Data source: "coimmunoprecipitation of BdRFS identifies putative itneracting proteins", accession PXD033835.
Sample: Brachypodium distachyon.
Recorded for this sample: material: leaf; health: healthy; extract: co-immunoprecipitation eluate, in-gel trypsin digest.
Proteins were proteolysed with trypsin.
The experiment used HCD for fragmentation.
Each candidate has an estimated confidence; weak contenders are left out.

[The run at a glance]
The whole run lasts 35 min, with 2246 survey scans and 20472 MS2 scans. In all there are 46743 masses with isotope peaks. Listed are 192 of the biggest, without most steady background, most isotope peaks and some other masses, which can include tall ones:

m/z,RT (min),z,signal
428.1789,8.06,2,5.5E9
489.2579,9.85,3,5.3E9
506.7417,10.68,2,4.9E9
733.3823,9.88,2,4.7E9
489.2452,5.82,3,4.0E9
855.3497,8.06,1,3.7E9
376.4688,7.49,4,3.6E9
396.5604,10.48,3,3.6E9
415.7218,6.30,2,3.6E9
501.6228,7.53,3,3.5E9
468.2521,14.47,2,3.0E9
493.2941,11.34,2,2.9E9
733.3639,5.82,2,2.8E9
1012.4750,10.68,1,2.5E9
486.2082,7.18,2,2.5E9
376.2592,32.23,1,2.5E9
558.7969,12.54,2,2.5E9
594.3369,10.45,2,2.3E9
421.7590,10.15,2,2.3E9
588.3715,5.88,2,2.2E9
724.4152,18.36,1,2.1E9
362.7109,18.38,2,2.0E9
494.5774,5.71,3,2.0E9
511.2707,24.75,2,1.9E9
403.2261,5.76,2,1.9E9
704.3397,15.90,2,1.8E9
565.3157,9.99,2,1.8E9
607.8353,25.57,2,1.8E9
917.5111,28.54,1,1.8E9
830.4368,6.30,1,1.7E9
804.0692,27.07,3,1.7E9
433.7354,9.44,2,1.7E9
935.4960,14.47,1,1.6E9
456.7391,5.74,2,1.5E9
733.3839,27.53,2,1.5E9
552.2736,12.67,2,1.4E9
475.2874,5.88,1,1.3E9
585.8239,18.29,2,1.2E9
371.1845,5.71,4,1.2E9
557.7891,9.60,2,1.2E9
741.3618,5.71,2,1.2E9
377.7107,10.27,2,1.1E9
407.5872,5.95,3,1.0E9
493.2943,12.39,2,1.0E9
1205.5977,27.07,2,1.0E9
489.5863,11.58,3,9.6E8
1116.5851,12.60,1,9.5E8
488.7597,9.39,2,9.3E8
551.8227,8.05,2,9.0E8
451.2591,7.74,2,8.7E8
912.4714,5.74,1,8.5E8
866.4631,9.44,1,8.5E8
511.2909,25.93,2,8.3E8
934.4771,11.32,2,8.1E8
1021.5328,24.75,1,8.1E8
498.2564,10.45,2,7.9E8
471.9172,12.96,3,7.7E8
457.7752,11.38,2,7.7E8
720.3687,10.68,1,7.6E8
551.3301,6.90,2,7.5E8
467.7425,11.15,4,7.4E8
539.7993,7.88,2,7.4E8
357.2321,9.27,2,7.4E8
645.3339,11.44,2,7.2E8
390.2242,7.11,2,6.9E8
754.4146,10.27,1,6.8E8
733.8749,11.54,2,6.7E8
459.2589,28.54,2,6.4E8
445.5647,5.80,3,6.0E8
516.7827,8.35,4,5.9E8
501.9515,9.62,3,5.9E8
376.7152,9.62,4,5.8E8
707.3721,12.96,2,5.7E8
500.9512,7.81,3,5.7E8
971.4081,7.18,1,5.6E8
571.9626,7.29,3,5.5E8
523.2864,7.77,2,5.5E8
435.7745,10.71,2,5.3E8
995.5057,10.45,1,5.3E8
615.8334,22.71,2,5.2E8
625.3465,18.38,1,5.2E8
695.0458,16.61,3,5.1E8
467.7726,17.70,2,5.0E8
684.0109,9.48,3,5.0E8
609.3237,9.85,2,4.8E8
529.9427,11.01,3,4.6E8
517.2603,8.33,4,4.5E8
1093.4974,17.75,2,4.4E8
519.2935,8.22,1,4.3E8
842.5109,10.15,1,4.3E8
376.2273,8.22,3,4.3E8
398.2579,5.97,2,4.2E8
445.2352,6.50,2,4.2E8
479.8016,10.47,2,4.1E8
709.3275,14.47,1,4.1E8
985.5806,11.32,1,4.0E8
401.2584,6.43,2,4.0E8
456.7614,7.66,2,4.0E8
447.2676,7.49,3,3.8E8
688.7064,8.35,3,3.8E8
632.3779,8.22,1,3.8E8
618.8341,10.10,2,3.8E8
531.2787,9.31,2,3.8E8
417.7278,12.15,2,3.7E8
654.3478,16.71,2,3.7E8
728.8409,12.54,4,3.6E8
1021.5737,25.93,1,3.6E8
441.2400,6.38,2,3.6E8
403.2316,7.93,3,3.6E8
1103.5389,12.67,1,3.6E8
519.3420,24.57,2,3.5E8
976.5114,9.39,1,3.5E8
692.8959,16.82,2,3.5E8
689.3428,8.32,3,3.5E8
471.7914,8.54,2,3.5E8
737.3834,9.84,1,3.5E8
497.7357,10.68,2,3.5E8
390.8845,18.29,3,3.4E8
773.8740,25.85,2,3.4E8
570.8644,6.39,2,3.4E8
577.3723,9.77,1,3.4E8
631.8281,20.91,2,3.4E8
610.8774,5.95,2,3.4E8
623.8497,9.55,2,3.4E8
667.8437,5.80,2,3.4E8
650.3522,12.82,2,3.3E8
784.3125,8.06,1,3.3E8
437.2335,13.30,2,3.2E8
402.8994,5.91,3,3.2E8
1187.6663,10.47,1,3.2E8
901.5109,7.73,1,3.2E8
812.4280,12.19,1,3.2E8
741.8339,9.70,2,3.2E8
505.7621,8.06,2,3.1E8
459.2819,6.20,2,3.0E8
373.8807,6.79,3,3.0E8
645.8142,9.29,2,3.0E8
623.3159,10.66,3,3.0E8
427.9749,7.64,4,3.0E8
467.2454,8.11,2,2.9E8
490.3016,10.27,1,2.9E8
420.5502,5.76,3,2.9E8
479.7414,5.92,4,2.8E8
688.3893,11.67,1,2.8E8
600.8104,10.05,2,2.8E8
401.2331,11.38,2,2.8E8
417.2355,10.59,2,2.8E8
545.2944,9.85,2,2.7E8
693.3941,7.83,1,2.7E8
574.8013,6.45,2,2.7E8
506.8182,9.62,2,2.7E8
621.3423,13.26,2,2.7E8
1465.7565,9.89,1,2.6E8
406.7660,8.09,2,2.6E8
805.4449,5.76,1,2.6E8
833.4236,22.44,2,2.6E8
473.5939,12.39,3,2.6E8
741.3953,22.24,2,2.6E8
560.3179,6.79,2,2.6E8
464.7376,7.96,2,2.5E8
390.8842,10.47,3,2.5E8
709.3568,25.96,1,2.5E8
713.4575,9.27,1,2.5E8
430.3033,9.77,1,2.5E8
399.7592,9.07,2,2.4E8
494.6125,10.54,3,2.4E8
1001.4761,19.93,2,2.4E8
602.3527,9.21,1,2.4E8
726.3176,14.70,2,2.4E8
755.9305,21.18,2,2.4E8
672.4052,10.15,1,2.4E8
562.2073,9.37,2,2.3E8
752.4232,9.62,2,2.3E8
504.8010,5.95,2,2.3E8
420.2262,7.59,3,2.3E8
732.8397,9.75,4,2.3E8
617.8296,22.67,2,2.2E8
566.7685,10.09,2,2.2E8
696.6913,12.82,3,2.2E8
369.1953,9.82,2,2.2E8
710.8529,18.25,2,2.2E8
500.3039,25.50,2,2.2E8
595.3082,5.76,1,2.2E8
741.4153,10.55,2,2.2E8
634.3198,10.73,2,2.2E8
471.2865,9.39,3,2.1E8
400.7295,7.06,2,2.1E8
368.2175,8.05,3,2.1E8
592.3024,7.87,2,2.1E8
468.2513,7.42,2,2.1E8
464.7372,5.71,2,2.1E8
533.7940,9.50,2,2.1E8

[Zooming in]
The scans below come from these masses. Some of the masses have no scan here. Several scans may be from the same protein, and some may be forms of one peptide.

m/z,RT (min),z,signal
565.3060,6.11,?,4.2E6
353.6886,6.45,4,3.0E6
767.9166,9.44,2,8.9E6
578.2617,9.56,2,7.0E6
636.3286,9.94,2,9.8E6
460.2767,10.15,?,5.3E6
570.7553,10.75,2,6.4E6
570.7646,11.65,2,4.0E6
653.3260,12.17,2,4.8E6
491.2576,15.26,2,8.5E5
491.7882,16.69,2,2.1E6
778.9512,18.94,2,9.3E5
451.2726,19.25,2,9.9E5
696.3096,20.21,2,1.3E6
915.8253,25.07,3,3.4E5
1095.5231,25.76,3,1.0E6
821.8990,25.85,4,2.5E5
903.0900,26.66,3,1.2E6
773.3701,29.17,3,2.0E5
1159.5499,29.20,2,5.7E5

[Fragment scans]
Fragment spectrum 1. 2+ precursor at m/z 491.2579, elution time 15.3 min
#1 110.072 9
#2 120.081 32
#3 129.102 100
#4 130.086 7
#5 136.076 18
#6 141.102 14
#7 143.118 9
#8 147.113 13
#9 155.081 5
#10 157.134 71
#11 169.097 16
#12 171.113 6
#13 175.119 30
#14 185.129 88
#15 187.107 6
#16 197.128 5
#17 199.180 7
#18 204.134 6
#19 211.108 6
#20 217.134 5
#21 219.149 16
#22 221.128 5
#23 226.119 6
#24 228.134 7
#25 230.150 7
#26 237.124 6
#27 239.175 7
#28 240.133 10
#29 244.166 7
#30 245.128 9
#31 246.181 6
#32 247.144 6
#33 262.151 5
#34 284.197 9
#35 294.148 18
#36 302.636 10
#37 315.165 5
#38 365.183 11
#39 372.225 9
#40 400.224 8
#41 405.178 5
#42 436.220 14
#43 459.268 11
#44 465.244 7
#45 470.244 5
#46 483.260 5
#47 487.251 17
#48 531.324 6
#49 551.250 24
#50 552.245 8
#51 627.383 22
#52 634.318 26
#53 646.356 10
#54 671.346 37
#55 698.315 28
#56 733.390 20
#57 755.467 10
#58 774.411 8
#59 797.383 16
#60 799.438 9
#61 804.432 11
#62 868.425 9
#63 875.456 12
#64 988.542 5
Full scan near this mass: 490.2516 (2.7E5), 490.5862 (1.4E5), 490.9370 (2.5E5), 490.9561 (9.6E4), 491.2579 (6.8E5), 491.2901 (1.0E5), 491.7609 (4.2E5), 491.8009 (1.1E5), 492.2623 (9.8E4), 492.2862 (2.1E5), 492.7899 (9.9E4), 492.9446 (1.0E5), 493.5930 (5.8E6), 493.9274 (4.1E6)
Fragment assignments: immonium F at 120.081, y1-H2O at 129.102, y1-NH3 at 130.086, y1 at 147.113, a2 at 157.134, b2 at 185.129, y2-CH4SO at 230.150, b3 at 284.197, y2 at 294.148, y3 at 365.183, y4-CH4SO at 372.225, internal-FDAA at 405.178, y4 at 436.220, y5-CH4SO at 487.251, y5 at 551.250, y6-CH4SO at 634.318, y6 at 698.315, y7-CH4SO at 733.390, y7 at 797.383, y8 at 868.425
Peptide: LAVFDAAM[Oxidation]K
P(correct): 0.99
Source protein: Aconitate hydratase (LOC100842898, I1HA00)

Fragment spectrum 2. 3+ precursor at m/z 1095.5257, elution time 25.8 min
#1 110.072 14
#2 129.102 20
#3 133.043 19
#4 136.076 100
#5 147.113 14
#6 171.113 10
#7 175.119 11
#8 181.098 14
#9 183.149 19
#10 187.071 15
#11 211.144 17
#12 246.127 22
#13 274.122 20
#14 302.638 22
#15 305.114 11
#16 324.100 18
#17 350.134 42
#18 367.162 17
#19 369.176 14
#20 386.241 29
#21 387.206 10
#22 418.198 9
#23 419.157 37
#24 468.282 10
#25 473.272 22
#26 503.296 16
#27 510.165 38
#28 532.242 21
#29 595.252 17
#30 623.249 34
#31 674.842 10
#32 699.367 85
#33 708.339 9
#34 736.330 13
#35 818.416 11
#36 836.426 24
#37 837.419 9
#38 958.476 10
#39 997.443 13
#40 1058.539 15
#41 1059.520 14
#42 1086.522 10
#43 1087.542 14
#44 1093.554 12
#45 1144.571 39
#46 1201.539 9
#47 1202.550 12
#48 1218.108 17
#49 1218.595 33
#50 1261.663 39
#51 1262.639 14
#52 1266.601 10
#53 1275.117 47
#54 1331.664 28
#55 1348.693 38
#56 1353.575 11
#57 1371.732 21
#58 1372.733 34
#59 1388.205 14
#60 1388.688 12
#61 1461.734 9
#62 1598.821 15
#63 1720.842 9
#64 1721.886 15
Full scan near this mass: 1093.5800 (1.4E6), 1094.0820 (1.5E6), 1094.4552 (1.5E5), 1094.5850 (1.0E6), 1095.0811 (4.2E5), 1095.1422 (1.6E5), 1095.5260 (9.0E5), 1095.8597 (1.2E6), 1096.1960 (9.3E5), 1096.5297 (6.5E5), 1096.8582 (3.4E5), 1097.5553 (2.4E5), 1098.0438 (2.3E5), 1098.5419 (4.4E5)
Fragment assignments: immonium H at 110.072, y1-H2O at 129.102, immonium C(cam) at 133.043, immonium Y at 136.076, y1 at 147.113, b2 at 187.071, internal-C[Carbamidomethyl]L-CO at 246.127, internal-C[Carbamidomethyl]L at 274.122, internal-YC[Carbamidomethyl] at 324.100, b3 at 350.134, y4 at 386.241, internal-C[Carbamidomethyl]LL at 387.206, y5 at 473.272, b4 at 510.165, a5 at 595.252, b5 at 623.249, y14 2+ at 674.842, y7 at 699.367, a6 at 708.339, b6 at 736.330, y8-H2O at 818.416, y8 at 836.426, y19 2+ at 958.476, b8 at 997.443, y21 2+ at 1058.539, y11 at 1093.554, y23 2+ at 1144.571, y24 2+ at 1218.108, y13 at 1261.663, y25-NH3 2+ at 1266.601, y25 2+ at 1275.117, y26 2+ at 1331.664, y14 at 1348.693, y27 2+ at 1388.205, y16 at 1598.821
Peptide: DAYC[Carbamidomethyl]LLNFGDSITTDHISPAGSIHPESPAAK
P(correct): 0.99
Source protein: Aconitate hydratase (LOC100842898, I1HA00)

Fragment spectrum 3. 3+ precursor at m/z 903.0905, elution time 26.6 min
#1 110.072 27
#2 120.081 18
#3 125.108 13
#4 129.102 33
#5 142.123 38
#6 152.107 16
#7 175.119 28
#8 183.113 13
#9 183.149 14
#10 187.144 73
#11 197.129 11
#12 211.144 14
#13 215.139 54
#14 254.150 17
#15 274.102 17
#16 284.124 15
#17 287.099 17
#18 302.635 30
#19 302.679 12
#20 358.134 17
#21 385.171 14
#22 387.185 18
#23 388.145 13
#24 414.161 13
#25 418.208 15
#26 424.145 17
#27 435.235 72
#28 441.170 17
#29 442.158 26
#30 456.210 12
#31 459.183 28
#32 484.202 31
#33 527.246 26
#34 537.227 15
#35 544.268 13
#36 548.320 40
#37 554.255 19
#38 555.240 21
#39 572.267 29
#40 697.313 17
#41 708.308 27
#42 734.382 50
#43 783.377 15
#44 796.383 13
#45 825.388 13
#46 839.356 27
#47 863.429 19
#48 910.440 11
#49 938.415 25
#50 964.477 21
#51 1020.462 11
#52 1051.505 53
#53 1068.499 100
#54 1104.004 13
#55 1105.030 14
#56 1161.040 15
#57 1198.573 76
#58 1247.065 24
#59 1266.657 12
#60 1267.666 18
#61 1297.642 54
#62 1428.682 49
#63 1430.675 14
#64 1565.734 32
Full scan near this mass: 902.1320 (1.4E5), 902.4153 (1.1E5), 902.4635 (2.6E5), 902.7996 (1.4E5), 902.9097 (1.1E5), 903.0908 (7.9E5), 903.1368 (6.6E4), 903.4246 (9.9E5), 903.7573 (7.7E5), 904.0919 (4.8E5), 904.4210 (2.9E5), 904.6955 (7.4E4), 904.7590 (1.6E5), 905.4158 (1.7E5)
Fragment assignments: immonium H at 110.072, immonium F at 120.081, y1 at 175.119, internal-IP-CO at 183.149, a2 at 187.144, b2-H2O at 197.129, internal-IP at 211.144, b2 at 215.139, b3-H2O at 254.150, internal-TGD at 274.102, internal-PGE at 284.124, internal-GDN at 287.099, internal-GDNA at 358.134, internal-PGET at 385.171, b4 at 387.185, internal-TGDN at 388.145, y3-NH3 at 418.208, y3 at 435.235, b5-NH3 at 484.202, a6 at 544.268, y4 at 548.320, b6-H2O at 554.255, b6-NH3 at 555.240, b6 at 572.267, internal-PGETWH at 708.308, y6 at 734.382, y13 2+ at 783.377, y7 at 863.429, b10-H2O at 938.415, y8 at 964.477, y9 at 1051.505, y18 2+ at 1068.499, y19 2+ at 1104.004, y20 2+ at 1161.040, y10 at 1198.573, y22 2+ at 1247.065, y11 at 1297.642, y12 at 1428.682, y13 at 1565.734
Peptide: LTGDNAPGETWHMVFSTEGEIPYR
P(correct): 0.99
Source protein: Ferredoxin--NADP reductase, chloroplastic (LOC100824314, I1HW30)

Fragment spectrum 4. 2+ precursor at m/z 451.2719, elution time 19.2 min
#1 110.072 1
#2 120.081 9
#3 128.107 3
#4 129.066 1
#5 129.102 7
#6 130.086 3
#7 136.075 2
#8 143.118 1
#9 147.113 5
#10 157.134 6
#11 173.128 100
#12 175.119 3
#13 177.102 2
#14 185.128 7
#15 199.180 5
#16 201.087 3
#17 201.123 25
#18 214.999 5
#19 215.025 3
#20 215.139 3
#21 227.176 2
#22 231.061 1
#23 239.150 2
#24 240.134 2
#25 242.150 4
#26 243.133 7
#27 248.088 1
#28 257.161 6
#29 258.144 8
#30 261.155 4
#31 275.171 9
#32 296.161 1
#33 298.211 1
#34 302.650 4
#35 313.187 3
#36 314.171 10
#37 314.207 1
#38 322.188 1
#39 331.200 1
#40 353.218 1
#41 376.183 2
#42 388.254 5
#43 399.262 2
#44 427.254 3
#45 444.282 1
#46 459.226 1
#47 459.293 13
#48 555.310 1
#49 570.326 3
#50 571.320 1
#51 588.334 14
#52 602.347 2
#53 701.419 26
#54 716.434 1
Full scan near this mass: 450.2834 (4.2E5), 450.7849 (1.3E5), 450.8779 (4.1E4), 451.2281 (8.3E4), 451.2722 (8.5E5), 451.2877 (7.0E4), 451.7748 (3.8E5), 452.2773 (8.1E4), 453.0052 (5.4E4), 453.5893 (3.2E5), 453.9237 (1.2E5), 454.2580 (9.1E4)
Fragment assignments: y1-H2O at 129.102, y1-NH3 at 130.086, y1 at 147.113, internal-AL-CO at 157.134, a2 at 173.128, internal-AL at 185.128, internal-LL-CO at 199.180, internal-EA at 201.087, b2 at 201.123, internal-LE-CO at 215.139, internal-LL at 227.176, internal-LQ at 242.150, internal-LE at 243.133, y2-H2O at 257.161, y2-NH3 at 258.144, y2 at 275.171, internal-LEA-H2O at 296.161, internal-ALQ at 313.187, internal-LEA at 314.171, b3 at 314.207, y3 at 388.254, internal-LLEA at 427.254, y4 at 459.293, y5-H2O at 570.326, y5 at 588.334, y6 at 701.419
Peptide: SLLEALQK
P(correct): 0.99
Source protein: DUF7148 domain-containing protein (LOC100843546, I1HTM9)

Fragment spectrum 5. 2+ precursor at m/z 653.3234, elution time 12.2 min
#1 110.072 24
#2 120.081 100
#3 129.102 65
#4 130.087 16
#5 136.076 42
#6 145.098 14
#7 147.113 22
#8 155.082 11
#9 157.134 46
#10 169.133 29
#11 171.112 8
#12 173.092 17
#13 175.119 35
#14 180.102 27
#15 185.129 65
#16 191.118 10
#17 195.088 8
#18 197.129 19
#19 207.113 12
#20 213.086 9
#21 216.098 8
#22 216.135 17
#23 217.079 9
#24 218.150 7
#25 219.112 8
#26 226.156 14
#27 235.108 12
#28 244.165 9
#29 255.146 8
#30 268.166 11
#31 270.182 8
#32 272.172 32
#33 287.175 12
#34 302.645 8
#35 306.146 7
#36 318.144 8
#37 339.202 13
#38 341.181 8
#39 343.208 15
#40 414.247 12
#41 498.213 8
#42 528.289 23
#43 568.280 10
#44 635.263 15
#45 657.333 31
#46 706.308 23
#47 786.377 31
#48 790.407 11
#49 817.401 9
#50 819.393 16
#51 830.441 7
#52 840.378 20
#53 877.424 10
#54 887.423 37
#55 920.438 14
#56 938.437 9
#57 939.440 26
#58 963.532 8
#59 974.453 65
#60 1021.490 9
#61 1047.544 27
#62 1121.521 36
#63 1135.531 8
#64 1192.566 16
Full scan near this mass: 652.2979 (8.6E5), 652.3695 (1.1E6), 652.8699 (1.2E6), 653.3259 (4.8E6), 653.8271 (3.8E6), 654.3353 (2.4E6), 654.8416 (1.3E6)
Fragment assignments: immonium F at 120.081, a2 at 157.134, y1 at 175.119, b2 at 185.129, internal-AF-CO at 191.118, internal-FS-CO at 207.113, internal-AF at 219.112, internal-FS at 235.108, y2-NH3 at 255.146, y2 at 272.172, internal-AFS at 306.146, y3 at 343.208, y4 at 414.247, y5 at 528.289, y6 at 657.333, y7 at 786.377, y8 at 887.423, y9 at 974.453, y10 at 1121.521, y11 at 1192.566
Peptide: IAFSTEENAAPR
P(correct): 0.99
Source protein: Sec16 Sec23-binding domain-containing protein (LOC100831214, A0A0Q3KUN7)

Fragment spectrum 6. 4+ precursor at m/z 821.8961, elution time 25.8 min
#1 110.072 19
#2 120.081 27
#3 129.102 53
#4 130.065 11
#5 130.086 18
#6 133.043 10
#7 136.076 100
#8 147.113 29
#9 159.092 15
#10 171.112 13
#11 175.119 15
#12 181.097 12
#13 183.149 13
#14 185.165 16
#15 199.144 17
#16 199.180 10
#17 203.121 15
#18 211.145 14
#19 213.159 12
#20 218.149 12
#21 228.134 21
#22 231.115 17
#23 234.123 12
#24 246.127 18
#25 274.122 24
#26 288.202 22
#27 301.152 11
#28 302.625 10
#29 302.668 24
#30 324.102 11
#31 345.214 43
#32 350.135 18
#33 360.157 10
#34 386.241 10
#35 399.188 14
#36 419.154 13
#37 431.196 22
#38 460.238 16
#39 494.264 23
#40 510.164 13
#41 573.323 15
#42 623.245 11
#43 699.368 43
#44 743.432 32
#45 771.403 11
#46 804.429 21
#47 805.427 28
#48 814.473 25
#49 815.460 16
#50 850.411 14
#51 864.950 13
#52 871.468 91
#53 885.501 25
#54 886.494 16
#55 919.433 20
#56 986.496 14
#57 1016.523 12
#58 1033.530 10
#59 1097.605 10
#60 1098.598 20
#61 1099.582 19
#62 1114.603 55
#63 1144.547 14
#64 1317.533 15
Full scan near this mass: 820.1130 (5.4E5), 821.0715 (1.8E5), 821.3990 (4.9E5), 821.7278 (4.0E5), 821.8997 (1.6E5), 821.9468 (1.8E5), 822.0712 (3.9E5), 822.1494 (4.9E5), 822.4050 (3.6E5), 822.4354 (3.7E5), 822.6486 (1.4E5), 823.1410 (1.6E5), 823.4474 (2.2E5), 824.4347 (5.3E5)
Same neutral mass as scan 2, in a different charge state and at about the same time. Shared peaks include that scan's b3, b4, b5, y1, y4, y7 and y23 2+.
Fragment assignments: immonium H at 110.072, immonium F at 120.081, y1-H2O at 129.102, y1-NH3 at 130.086, immonium C(cam) at 133.043, immonium Y at 136.076, y1 at 147.113, y2 at 218.149, y5-H2O 2+ at 228.134, b3 at 350.135, y4 at 386.241, b4 at 510.164, b5 at 623.245, y7 at 699.368, y25 3+ at 850.411, y23 2+ at 1144.547
Peptide: DAYC[Carbamidomethyl]LLNFGDSITTDHISPAGSIHPESPAAK
P(correct): 0.90
Source protein: Aconitate hydratase (LOC100842898, I1HA00)

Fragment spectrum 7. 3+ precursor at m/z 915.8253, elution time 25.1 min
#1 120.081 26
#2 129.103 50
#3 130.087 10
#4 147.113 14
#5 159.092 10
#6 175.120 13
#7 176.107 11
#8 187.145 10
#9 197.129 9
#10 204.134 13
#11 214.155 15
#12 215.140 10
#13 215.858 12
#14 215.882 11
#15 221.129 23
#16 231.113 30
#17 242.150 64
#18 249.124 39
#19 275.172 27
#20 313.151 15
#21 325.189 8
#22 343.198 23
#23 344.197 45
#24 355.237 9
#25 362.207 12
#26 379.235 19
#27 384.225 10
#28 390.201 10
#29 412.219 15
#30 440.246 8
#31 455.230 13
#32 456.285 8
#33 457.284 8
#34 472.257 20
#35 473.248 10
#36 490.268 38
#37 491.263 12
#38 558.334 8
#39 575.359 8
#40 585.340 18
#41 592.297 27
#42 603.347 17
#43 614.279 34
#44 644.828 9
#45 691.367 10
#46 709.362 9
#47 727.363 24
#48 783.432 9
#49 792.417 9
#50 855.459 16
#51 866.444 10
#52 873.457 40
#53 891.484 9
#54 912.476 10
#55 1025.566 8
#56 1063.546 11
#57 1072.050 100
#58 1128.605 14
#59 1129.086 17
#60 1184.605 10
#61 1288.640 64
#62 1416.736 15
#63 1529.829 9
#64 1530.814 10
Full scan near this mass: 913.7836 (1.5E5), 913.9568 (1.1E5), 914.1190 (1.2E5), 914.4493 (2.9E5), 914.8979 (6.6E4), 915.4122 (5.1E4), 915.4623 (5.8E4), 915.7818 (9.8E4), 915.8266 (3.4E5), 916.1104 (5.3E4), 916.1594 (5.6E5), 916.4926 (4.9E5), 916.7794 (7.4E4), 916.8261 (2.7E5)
Fragment assignments: immonium F at 120.081, y1-H2O at 129.103, y1-NH3 at 130.087, y1 at 147.113, internal-TI-CO at 187.145, internal-TI-H2O at 197.129, y2 at 204.134, internal-IQ-CO at 214.155, internal-TI at 215.140, a2 at 221.129, b2-H2O at 231.113, internal-IQ at 242.150, b2 at 249.124, y3 at 275.172, internal-PTN at 313.151, internal-TIQ-H2O at 325.189, internal-TIQ at 343.198, b3-H2O at 344.197, internal-IQL at 355.237, b3 at 362.207, y4 at 390.201, internal-PTNV at 412.219, internal-TIQL at 456.285, b4-H2O at 472.257, b4-NH3 at 473.248, b4 at 490.268, a5 at 575.359, b5-H2O at 585.340, y6 at 592.297, b5 at 603.347, internal-PTNVSD at 614.279, y13 2+ at 644.828, y7 at 691.367, b7-H2O at 783.432, y8 at 792.417, y17 2+ at 866.444, y9-H2O at 873.457, y9 at 891.484, y21-NH3 2+ at 1063.546, y21 2+ at 1072.050, y22 2+ at 1128.605, y13 at 1288.640, y14 at 1416.736, y15 at 1529.829
Peptide: FTIQLPTNVSDIKPGQDVTVTTDAGK
P(correct): 0.90
Source protein: Aconitate hydratase (LOC100842898, I1HA00)

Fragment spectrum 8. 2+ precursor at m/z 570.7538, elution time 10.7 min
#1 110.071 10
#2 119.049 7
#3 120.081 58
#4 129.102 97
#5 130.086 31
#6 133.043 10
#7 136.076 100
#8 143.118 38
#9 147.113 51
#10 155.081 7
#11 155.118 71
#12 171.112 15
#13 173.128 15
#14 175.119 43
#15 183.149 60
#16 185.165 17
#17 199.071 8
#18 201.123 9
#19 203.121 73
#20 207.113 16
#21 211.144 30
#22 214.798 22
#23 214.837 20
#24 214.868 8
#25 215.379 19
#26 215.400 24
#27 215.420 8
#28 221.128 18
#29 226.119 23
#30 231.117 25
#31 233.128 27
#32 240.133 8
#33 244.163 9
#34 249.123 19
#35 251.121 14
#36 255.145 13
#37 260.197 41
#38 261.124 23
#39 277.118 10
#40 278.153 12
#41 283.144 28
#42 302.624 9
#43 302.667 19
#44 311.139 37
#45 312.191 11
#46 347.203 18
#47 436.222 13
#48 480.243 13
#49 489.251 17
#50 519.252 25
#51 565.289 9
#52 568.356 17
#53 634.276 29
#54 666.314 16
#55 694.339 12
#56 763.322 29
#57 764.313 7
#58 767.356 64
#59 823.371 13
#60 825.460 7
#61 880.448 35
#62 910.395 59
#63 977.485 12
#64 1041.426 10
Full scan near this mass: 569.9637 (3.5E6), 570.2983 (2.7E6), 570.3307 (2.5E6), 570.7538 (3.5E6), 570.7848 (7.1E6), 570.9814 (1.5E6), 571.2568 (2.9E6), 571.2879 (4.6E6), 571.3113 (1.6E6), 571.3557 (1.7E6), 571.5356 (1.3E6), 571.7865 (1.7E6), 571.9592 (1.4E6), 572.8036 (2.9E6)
Fragment assignments: immonium F at 120.081, y1 at 175.119, a2 at 203.121, b2 at 231.117, y5-H2O 2+ at 251.121, y3 at 347.203, y5 at 519.252, y6 at 634.276, y7 at 763.322, y8 at 910.395, y9 at 1041.426
Peptide: VMFEDGDTAR
P(correct): 0.99
Source protein: Sec16 Sec23-binding domain-containing protein (LOC100831214, A0A0Q3KUN7)

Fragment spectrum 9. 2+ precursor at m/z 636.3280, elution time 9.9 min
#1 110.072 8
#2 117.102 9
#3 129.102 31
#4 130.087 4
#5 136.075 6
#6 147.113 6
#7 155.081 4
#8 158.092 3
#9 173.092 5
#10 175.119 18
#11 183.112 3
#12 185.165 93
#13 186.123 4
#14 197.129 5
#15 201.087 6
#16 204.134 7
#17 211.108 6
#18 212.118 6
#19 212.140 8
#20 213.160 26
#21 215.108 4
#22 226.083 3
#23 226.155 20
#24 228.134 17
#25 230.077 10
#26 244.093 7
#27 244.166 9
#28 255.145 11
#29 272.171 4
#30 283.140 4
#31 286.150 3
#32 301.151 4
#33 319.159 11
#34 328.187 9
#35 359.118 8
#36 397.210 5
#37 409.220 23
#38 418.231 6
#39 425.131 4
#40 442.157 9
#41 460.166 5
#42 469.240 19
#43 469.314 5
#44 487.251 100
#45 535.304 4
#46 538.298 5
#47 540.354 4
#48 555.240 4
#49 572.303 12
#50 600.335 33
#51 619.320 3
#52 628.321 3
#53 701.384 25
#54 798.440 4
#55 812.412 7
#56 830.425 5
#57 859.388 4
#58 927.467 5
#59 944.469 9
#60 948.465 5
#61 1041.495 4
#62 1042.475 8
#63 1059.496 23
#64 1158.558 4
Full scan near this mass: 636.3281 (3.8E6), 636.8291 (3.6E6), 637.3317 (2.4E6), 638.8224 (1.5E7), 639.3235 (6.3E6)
Fragment assignments: y1-H2O at 129.102, y1-NH3 at 130.087, y1 at 147.113, a2 at 197.129, y10-NH3 2+ at 572.303, y8 at 948.465
Peptide: [Gln->pyro-Glu]-QIVSDVNEEKK
P(correct): 0.30
Also possible: NLRC[Carbamidomethyl]VQNNPR selected as M+1 (confidence 0.20)
Source protein: 1,4-alpha-glucan branching enzyme (LOC100841615, I1GV79), if the peptide is right

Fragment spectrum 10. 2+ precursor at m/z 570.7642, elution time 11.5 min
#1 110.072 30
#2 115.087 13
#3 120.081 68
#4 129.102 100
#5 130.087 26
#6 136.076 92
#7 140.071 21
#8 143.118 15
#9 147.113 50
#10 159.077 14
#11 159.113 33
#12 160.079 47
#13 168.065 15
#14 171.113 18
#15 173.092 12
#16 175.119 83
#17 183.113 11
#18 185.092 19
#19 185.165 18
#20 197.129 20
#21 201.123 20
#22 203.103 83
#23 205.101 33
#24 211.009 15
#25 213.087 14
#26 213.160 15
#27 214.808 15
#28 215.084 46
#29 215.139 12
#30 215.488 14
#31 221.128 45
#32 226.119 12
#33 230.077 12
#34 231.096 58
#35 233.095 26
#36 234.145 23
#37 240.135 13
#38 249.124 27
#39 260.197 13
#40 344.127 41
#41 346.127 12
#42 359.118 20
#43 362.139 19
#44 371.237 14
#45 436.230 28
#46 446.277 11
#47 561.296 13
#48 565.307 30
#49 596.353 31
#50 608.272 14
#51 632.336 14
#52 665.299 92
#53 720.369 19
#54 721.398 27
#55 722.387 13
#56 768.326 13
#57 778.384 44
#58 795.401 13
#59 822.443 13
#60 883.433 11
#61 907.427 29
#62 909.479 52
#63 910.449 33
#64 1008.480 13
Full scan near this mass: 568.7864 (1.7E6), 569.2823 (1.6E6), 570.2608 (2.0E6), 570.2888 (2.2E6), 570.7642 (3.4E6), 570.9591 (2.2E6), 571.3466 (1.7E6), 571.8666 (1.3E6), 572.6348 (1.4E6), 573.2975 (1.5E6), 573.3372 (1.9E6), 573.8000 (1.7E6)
Fragment assignments: immonium F at 120.081, y1 at 175.119, a2 at 205.101, b2-H2O at 215.084, internal-GGD at 230.077, b2 at 233.095, b3-H2O at 344.127, b3 at 362.139, y3 at 436.230, y5 at 608.272, y6 at 665.299, y7 at 778.384, y8 at 907.427, y9 at 1008.480
Peptide: MTEIGGDNFR selected as M+1
P(correct): 0.99
Source protein: Ferredoxin--NADP reductase, chloroplastic (LOC100824314, I1HW30)

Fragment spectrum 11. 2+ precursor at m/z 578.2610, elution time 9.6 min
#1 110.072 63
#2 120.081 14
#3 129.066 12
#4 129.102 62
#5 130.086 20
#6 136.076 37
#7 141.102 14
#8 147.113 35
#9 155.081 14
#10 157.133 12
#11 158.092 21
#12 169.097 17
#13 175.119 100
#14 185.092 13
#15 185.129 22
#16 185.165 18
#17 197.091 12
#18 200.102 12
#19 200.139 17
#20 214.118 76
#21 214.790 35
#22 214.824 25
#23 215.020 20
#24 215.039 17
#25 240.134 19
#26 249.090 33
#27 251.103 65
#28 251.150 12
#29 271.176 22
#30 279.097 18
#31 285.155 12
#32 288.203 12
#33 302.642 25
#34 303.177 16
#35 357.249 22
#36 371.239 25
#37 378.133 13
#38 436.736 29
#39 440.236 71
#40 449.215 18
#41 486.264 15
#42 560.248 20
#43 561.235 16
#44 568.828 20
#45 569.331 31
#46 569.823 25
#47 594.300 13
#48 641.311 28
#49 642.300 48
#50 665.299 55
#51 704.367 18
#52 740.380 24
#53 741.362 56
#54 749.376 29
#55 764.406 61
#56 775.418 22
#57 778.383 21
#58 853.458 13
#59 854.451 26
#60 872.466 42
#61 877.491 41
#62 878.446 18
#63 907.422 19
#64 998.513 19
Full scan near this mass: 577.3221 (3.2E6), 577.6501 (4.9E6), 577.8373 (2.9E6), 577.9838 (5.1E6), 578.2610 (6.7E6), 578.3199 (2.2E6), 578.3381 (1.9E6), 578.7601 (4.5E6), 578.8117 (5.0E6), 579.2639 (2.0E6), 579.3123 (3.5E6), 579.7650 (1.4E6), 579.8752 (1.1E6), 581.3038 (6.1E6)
Fragment assignments: immonium F at 120.081, y1-NH3 at 158.092, y1 at 175.119, b2-CH4SO at 185.092, b2 at 249.090, b3 at 378.133, y6 at 665.299, y7 at 778.383, y8 at 907.422
Peptide: M[Oxidation]TEIGGDNFR
P(correct): 0.90
Source protein: Ferredoxin--NADP reductase, chloroplastic (LOC100824314, I1HW30)

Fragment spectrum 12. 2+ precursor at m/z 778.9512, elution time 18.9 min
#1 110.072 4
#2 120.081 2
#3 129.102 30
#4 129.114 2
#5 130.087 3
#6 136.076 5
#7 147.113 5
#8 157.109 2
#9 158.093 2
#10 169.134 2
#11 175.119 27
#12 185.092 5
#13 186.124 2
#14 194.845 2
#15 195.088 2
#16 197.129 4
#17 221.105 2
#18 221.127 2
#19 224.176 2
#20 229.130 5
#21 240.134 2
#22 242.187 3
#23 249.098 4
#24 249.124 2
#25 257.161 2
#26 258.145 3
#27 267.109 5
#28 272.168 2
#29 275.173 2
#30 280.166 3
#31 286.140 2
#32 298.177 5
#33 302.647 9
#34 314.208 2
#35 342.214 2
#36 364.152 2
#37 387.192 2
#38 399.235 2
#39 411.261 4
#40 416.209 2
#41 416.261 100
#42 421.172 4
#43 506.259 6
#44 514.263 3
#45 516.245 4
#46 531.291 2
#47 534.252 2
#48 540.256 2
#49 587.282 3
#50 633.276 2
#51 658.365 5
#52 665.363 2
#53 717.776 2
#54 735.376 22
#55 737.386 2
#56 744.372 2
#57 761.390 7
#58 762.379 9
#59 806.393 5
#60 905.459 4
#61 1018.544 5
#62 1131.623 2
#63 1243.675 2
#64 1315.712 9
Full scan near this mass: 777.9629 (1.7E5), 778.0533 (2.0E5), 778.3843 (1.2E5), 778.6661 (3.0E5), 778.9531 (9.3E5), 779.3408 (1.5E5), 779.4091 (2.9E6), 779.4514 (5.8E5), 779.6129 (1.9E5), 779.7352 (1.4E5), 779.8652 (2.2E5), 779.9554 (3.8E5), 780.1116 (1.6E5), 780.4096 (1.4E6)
Fragment assignments: y1-H2O at 129.102, y1-NH3 at 130.087, y1 at 147.113, b2-H2O at 224.176, b2 at 242.187, y2-H2O at 257.161, y2-NH3 at 258.145, y2 at 275.173, y12 2+ at 658.365, y7 at 806.393, y8 at 905.459, y9 at 1018.544, y10 at 1131.623, y12 at 1315.712
Peptide: KLPSILVDETSVQK
P(correct): 0.90
Source protein: Proteasome subunit alpha type (LOC100823086, I1IBV9)

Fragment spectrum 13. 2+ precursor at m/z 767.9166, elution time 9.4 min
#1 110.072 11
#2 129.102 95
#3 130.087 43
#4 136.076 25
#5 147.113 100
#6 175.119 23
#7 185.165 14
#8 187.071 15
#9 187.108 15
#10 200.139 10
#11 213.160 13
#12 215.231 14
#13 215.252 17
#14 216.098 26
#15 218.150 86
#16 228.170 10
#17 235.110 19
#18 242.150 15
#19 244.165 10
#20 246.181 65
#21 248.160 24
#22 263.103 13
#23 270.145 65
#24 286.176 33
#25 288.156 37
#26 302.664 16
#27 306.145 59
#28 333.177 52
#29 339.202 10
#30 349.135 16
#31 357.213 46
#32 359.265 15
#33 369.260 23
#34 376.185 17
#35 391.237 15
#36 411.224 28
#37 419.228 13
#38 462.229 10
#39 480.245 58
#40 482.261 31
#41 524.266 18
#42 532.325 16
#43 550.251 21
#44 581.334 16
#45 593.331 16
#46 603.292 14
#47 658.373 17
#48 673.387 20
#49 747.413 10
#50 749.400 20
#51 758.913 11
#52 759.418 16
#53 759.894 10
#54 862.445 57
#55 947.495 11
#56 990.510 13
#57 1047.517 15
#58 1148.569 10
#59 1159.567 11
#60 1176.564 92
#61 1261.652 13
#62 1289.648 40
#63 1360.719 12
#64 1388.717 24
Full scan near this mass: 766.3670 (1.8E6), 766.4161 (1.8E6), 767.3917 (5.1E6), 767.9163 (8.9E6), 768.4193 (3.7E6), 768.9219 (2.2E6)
Fragment assignments: y1-H2O at 129.102, y1-NH3 at 130.087, immonium Y at 136.076, y1 at 147.113, y2-H2O at 228.170, y2 at 246.181, y3 at 359.265, b3 at 369.260, b9 2+ at 524.266, b4 at 532.325, y6 at 673.387, b6 at 747.413, p-H2O 2+ at 758.913, p-H2O 2+ 13C at 759.418, b7 at 862.445, b9 at 1047.517, a10 at 1148.569, b10 at 1176.564, a11 at 1261.652, b11 at 1289.648, y12-H2O at 1360.719, b12 at 1388.717
Peptide: RLVYTNDQGEIVK
P(correct): 0.99
Source protein: Ferredoxin--NADP reductase, chloroplastic (LOC100824314, I1HW30)

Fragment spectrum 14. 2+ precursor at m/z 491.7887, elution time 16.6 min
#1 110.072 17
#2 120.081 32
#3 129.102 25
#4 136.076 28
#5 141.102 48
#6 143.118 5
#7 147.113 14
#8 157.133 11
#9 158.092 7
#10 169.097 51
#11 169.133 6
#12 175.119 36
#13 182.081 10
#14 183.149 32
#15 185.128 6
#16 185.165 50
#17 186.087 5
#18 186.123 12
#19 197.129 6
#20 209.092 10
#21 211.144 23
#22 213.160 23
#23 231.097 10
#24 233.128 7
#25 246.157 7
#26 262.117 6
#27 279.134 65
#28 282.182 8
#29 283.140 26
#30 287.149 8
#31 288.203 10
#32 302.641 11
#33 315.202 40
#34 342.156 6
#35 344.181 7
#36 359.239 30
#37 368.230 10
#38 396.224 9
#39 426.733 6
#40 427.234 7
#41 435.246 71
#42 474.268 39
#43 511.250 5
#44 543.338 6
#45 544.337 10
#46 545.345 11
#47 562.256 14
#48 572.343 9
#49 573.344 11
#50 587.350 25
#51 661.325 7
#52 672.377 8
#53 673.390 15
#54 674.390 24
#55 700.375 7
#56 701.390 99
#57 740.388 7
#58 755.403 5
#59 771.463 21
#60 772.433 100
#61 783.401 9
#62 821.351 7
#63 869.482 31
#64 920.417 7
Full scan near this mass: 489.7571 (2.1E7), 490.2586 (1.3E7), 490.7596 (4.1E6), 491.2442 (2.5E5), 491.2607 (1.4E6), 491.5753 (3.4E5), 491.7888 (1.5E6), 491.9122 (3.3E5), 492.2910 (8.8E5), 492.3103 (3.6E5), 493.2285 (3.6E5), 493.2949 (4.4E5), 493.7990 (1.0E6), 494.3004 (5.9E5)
Fragment assignments: internal-PA-CO at 141.102, internal-LA-CO at 157.133, y1-NH3 at 158.092, internal-PA at 169.097, y1 at 175.119, a2 at 183.149, internal-LA at 185.128, internal-AN at 186.087, b2 at 211.144, y2 at 246.157, b3 at 282.182, internal-PAN at 283.140, y3 at 359.239, a4 at 368.230, b4 at 396.224, y8-NH3 2+ at 426.733, y8-NH3 2+ 13C at 427.234, y8 2+ at 435.246, y4 at 474.268, internal-PANID at 511.250, y5 at 587.350, y6 at 701.390, y7-NH3 at 755.403, y7 at 772.433, y8 at 869.482
Peptide: LPANIDLAR
P(correct): 0.99
Source protein: DUF7148 domain-containing protein (LOC100843546, I1HTM9)

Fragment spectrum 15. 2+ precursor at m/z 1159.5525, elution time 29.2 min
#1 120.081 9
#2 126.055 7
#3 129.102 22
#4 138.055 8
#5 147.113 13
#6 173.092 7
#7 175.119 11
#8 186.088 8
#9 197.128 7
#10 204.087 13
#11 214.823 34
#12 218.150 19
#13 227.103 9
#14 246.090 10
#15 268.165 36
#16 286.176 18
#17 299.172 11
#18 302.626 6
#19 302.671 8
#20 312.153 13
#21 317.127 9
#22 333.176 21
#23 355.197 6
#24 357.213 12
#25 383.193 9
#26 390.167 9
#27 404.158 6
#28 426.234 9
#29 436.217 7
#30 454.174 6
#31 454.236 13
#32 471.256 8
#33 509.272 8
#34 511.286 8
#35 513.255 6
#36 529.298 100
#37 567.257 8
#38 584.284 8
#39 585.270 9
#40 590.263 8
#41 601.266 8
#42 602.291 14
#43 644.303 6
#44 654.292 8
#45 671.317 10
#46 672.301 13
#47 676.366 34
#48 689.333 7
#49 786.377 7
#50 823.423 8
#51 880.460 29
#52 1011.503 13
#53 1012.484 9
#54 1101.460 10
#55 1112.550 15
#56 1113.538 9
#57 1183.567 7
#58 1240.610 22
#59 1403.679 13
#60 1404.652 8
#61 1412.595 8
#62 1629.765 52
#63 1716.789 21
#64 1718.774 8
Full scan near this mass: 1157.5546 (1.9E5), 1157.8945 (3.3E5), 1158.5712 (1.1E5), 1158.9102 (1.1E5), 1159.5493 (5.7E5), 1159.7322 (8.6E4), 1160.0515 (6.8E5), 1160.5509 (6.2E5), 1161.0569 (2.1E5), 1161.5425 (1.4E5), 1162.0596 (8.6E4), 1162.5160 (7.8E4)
Fragment assignments: immonium F at 120.081, y1-H2O at 129.102, y1 at 147.113, b2 at 173.092, internal-AN at 186.088, internal-PV at 197.128, y2 at 218.150, internal-PE at 227.103, internal-NM at 246.090, b3-H2O at 268.165, b3 at 286.176, internal-IAN at 299.172, internal-PVD at 312.153, internal-ANM at 317.127, y3 at 333.176, b4 at 357.213, internal-PVDA at 383.193, internal-PEY at 390.167, internal-ANMS at 404.158, b5-NH3 at 454.236, b5 at 471.256, y5-H2O at 511.286, y5 at 529.298, b6-H2O at 584.284, b6-NH3 at 585.270, b6 at 602.291, b7-H2O at 671.317, b7-NH3 at 672.301, y6 at 676.366, b7 at 689.333, b8 at 786.377, y7 at 823.423, y8 at 880.460, y9 at 1011.503, y10 at 1112.550, y11 at 1183.567, y12 at 1240.610, y13 at 1403.679, y15 at 1629.765, y16 at 1716.789
Peptide: ATIANMSPEYGATMGFFPVDAK
P(correct): 0.99
Source protein: Aconitate hydratase (LOC100842898, I1HA00)

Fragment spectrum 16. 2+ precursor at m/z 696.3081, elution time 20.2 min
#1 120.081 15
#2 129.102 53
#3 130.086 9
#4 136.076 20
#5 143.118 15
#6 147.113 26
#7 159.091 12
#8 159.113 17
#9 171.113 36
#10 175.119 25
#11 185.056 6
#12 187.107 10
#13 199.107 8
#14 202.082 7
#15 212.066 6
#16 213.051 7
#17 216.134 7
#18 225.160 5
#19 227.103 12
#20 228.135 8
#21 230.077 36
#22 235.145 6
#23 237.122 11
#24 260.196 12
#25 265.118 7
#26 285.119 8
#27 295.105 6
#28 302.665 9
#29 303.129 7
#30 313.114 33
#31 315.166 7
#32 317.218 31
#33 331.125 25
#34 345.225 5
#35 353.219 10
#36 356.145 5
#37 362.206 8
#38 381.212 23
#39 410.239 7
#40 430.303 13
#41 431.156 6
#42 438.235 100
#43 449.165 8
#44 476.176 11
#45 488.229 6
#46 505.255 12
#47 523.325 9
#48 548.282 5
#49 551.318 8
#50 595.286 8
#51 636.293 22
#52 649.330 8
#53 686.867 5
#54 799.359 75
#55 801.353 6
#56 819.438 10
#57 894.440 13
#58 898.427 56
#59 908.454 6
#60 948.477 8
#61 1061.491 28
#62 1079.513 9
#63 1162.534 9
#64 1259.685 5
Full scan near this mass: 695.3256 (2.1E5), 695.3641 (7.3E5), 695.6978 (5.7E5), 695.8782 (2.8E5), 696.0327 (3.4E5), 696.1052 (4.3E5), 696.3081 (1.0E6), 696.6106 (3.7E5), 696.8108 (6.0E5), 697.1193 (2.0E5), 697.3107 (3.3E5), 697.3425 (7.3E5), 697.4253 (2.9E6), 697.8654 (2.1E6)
Fragment assignments: immonium Y at 136.076, y1 at 175.119, a2 at 202.082, b2-H2O at 212.066, b2-NH3 at 213.051, b2 at 230.077, a3 at 303.129, b3-H2O at 313.114, b3 at 331.125, y3 at 345.225, b4-H2O at 476.176, y4-NH3 at 488.229, y4 at 505.255, y5 at 636.293, y6 at 799.359, y7 at 898.427, y8 at 1061.491, y9 at 1162.534
Peptide: DNTYVYMC[Carbamidomethyl]GLR
P(correct): 0.99
Source protein: Ferredoxin--NADP reductase, chloroplastic (LOC100824314, I1HW30)

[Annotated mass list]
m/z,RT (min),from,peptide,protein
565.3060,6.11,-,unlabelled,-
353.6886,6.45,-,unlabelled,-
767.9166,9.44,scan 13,RLVYTNDQGEIVK,"Ferredoxin--NADP reductase, chloroplastic (I1HW30)"
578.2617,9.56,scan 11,M[Oxidation]TEIGGDNFR,"Ferredoxin--NADP reductase, chloroplastic (I1HW30)"
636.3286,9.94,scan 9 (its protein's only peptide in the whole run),[Gln->pyro-Glu]-QIVSDVNEEKK (only a guess),"1,4-alpha-glucan branching enzyme (I1GV79), if the peptide is right (rests on one peptide)"
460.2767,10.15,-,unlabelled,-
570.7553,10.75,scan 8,VMFEDGDTAR,Sec16 Sec23-binding domain-containing protein (A0A0Q3KUN7)
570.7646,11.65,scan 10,MTEIGGDNFR selected as M+1,"Ferredoxin--NADP reductase, chloroplastic (I1HW30)"
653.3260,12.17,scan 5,IAFSTEENAAPR,Sec16 Sec23-binding domain-containing protein (A0A0Q3KUN7)
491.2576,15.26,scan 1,LAVFDAAM[Oxidation]K,Aconitate hydratase (I1HA00)
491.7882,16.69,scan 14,LPANIDLAR,DUF7148 domain-containing protein (I1HTM9)
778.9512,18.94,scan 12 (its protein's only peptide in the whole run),KLPSILVDETSVQK,Proteasome subunit alpha type (I1IBV9) (rests on one peptide)
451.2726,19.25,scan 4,SLLEALQK,DUF7148 domain-containing protein (I1HTM9)
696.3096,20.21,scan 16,DNTYVYMC[Carbamidomethyl]GLR,"Ferredoxin--NADP reductase, chloroplastic (I1HW30)"
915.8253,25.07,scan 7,FTIQLPTNVSDIKPGQDVTVTTDAGK,Aconitate hydratase (I1HA00)
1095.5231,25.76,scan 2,DAYC[Carbamidomethyl]LLNFGDSITTDHISPAGSIHPESPAAK,Aconitate hydratase (I1HA00)
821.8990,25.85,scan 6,DAYC[Carbamidomethyl]LLNFGDSITTDHISPAGSIHPESPAAK,Aconitate hydratase (I1HA00)
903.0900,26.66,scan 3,LTGDNAPGETWHMVFSTEGEIPYR,"Ferredoxin--NADP reductase, chloroplastic (I1HW30)"
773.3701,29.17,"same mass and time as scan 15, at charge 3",ATIANMSPEYGATMGFFPVDAK,Aconitate hydratase (I1HA00)
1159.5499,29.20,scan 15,ATIANMSPEYGATMGFFPVDAK,Aconitate hydratase (I1HA00)

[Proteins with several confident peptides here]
- Scans 1, 2, 6, 7 and 15: 4 peptides of Aconitate hydratase (LOC100842898, I1HA00). These scans cover residues 393-414, 763-793, 850-858 and 935-960 of its 994 residues.
- Scans 3, 10, 11, 13 and 16: 4 peptides of Ferredoxin--NADP reductase, chloroplastic (LOC100824314, I1HW30). These scans cover residues 92-115, 161-173, 263-272 and 309-319 of its 358 residues.
- Scans 4 and 14: 2 peptides of DUF7148 domain-containing protein (LOC100843546, I1HTM9). These scans cover residues 82-90 and 178-185 of its 192 residues.
- Scans 5 and 8: 2 peptides of Sec16 Sec23-binding domain-containing protein (LOC100831214, A0A0Q3KUN7). These scans cover residues 450-459 and 767-778 of its 1121 residues.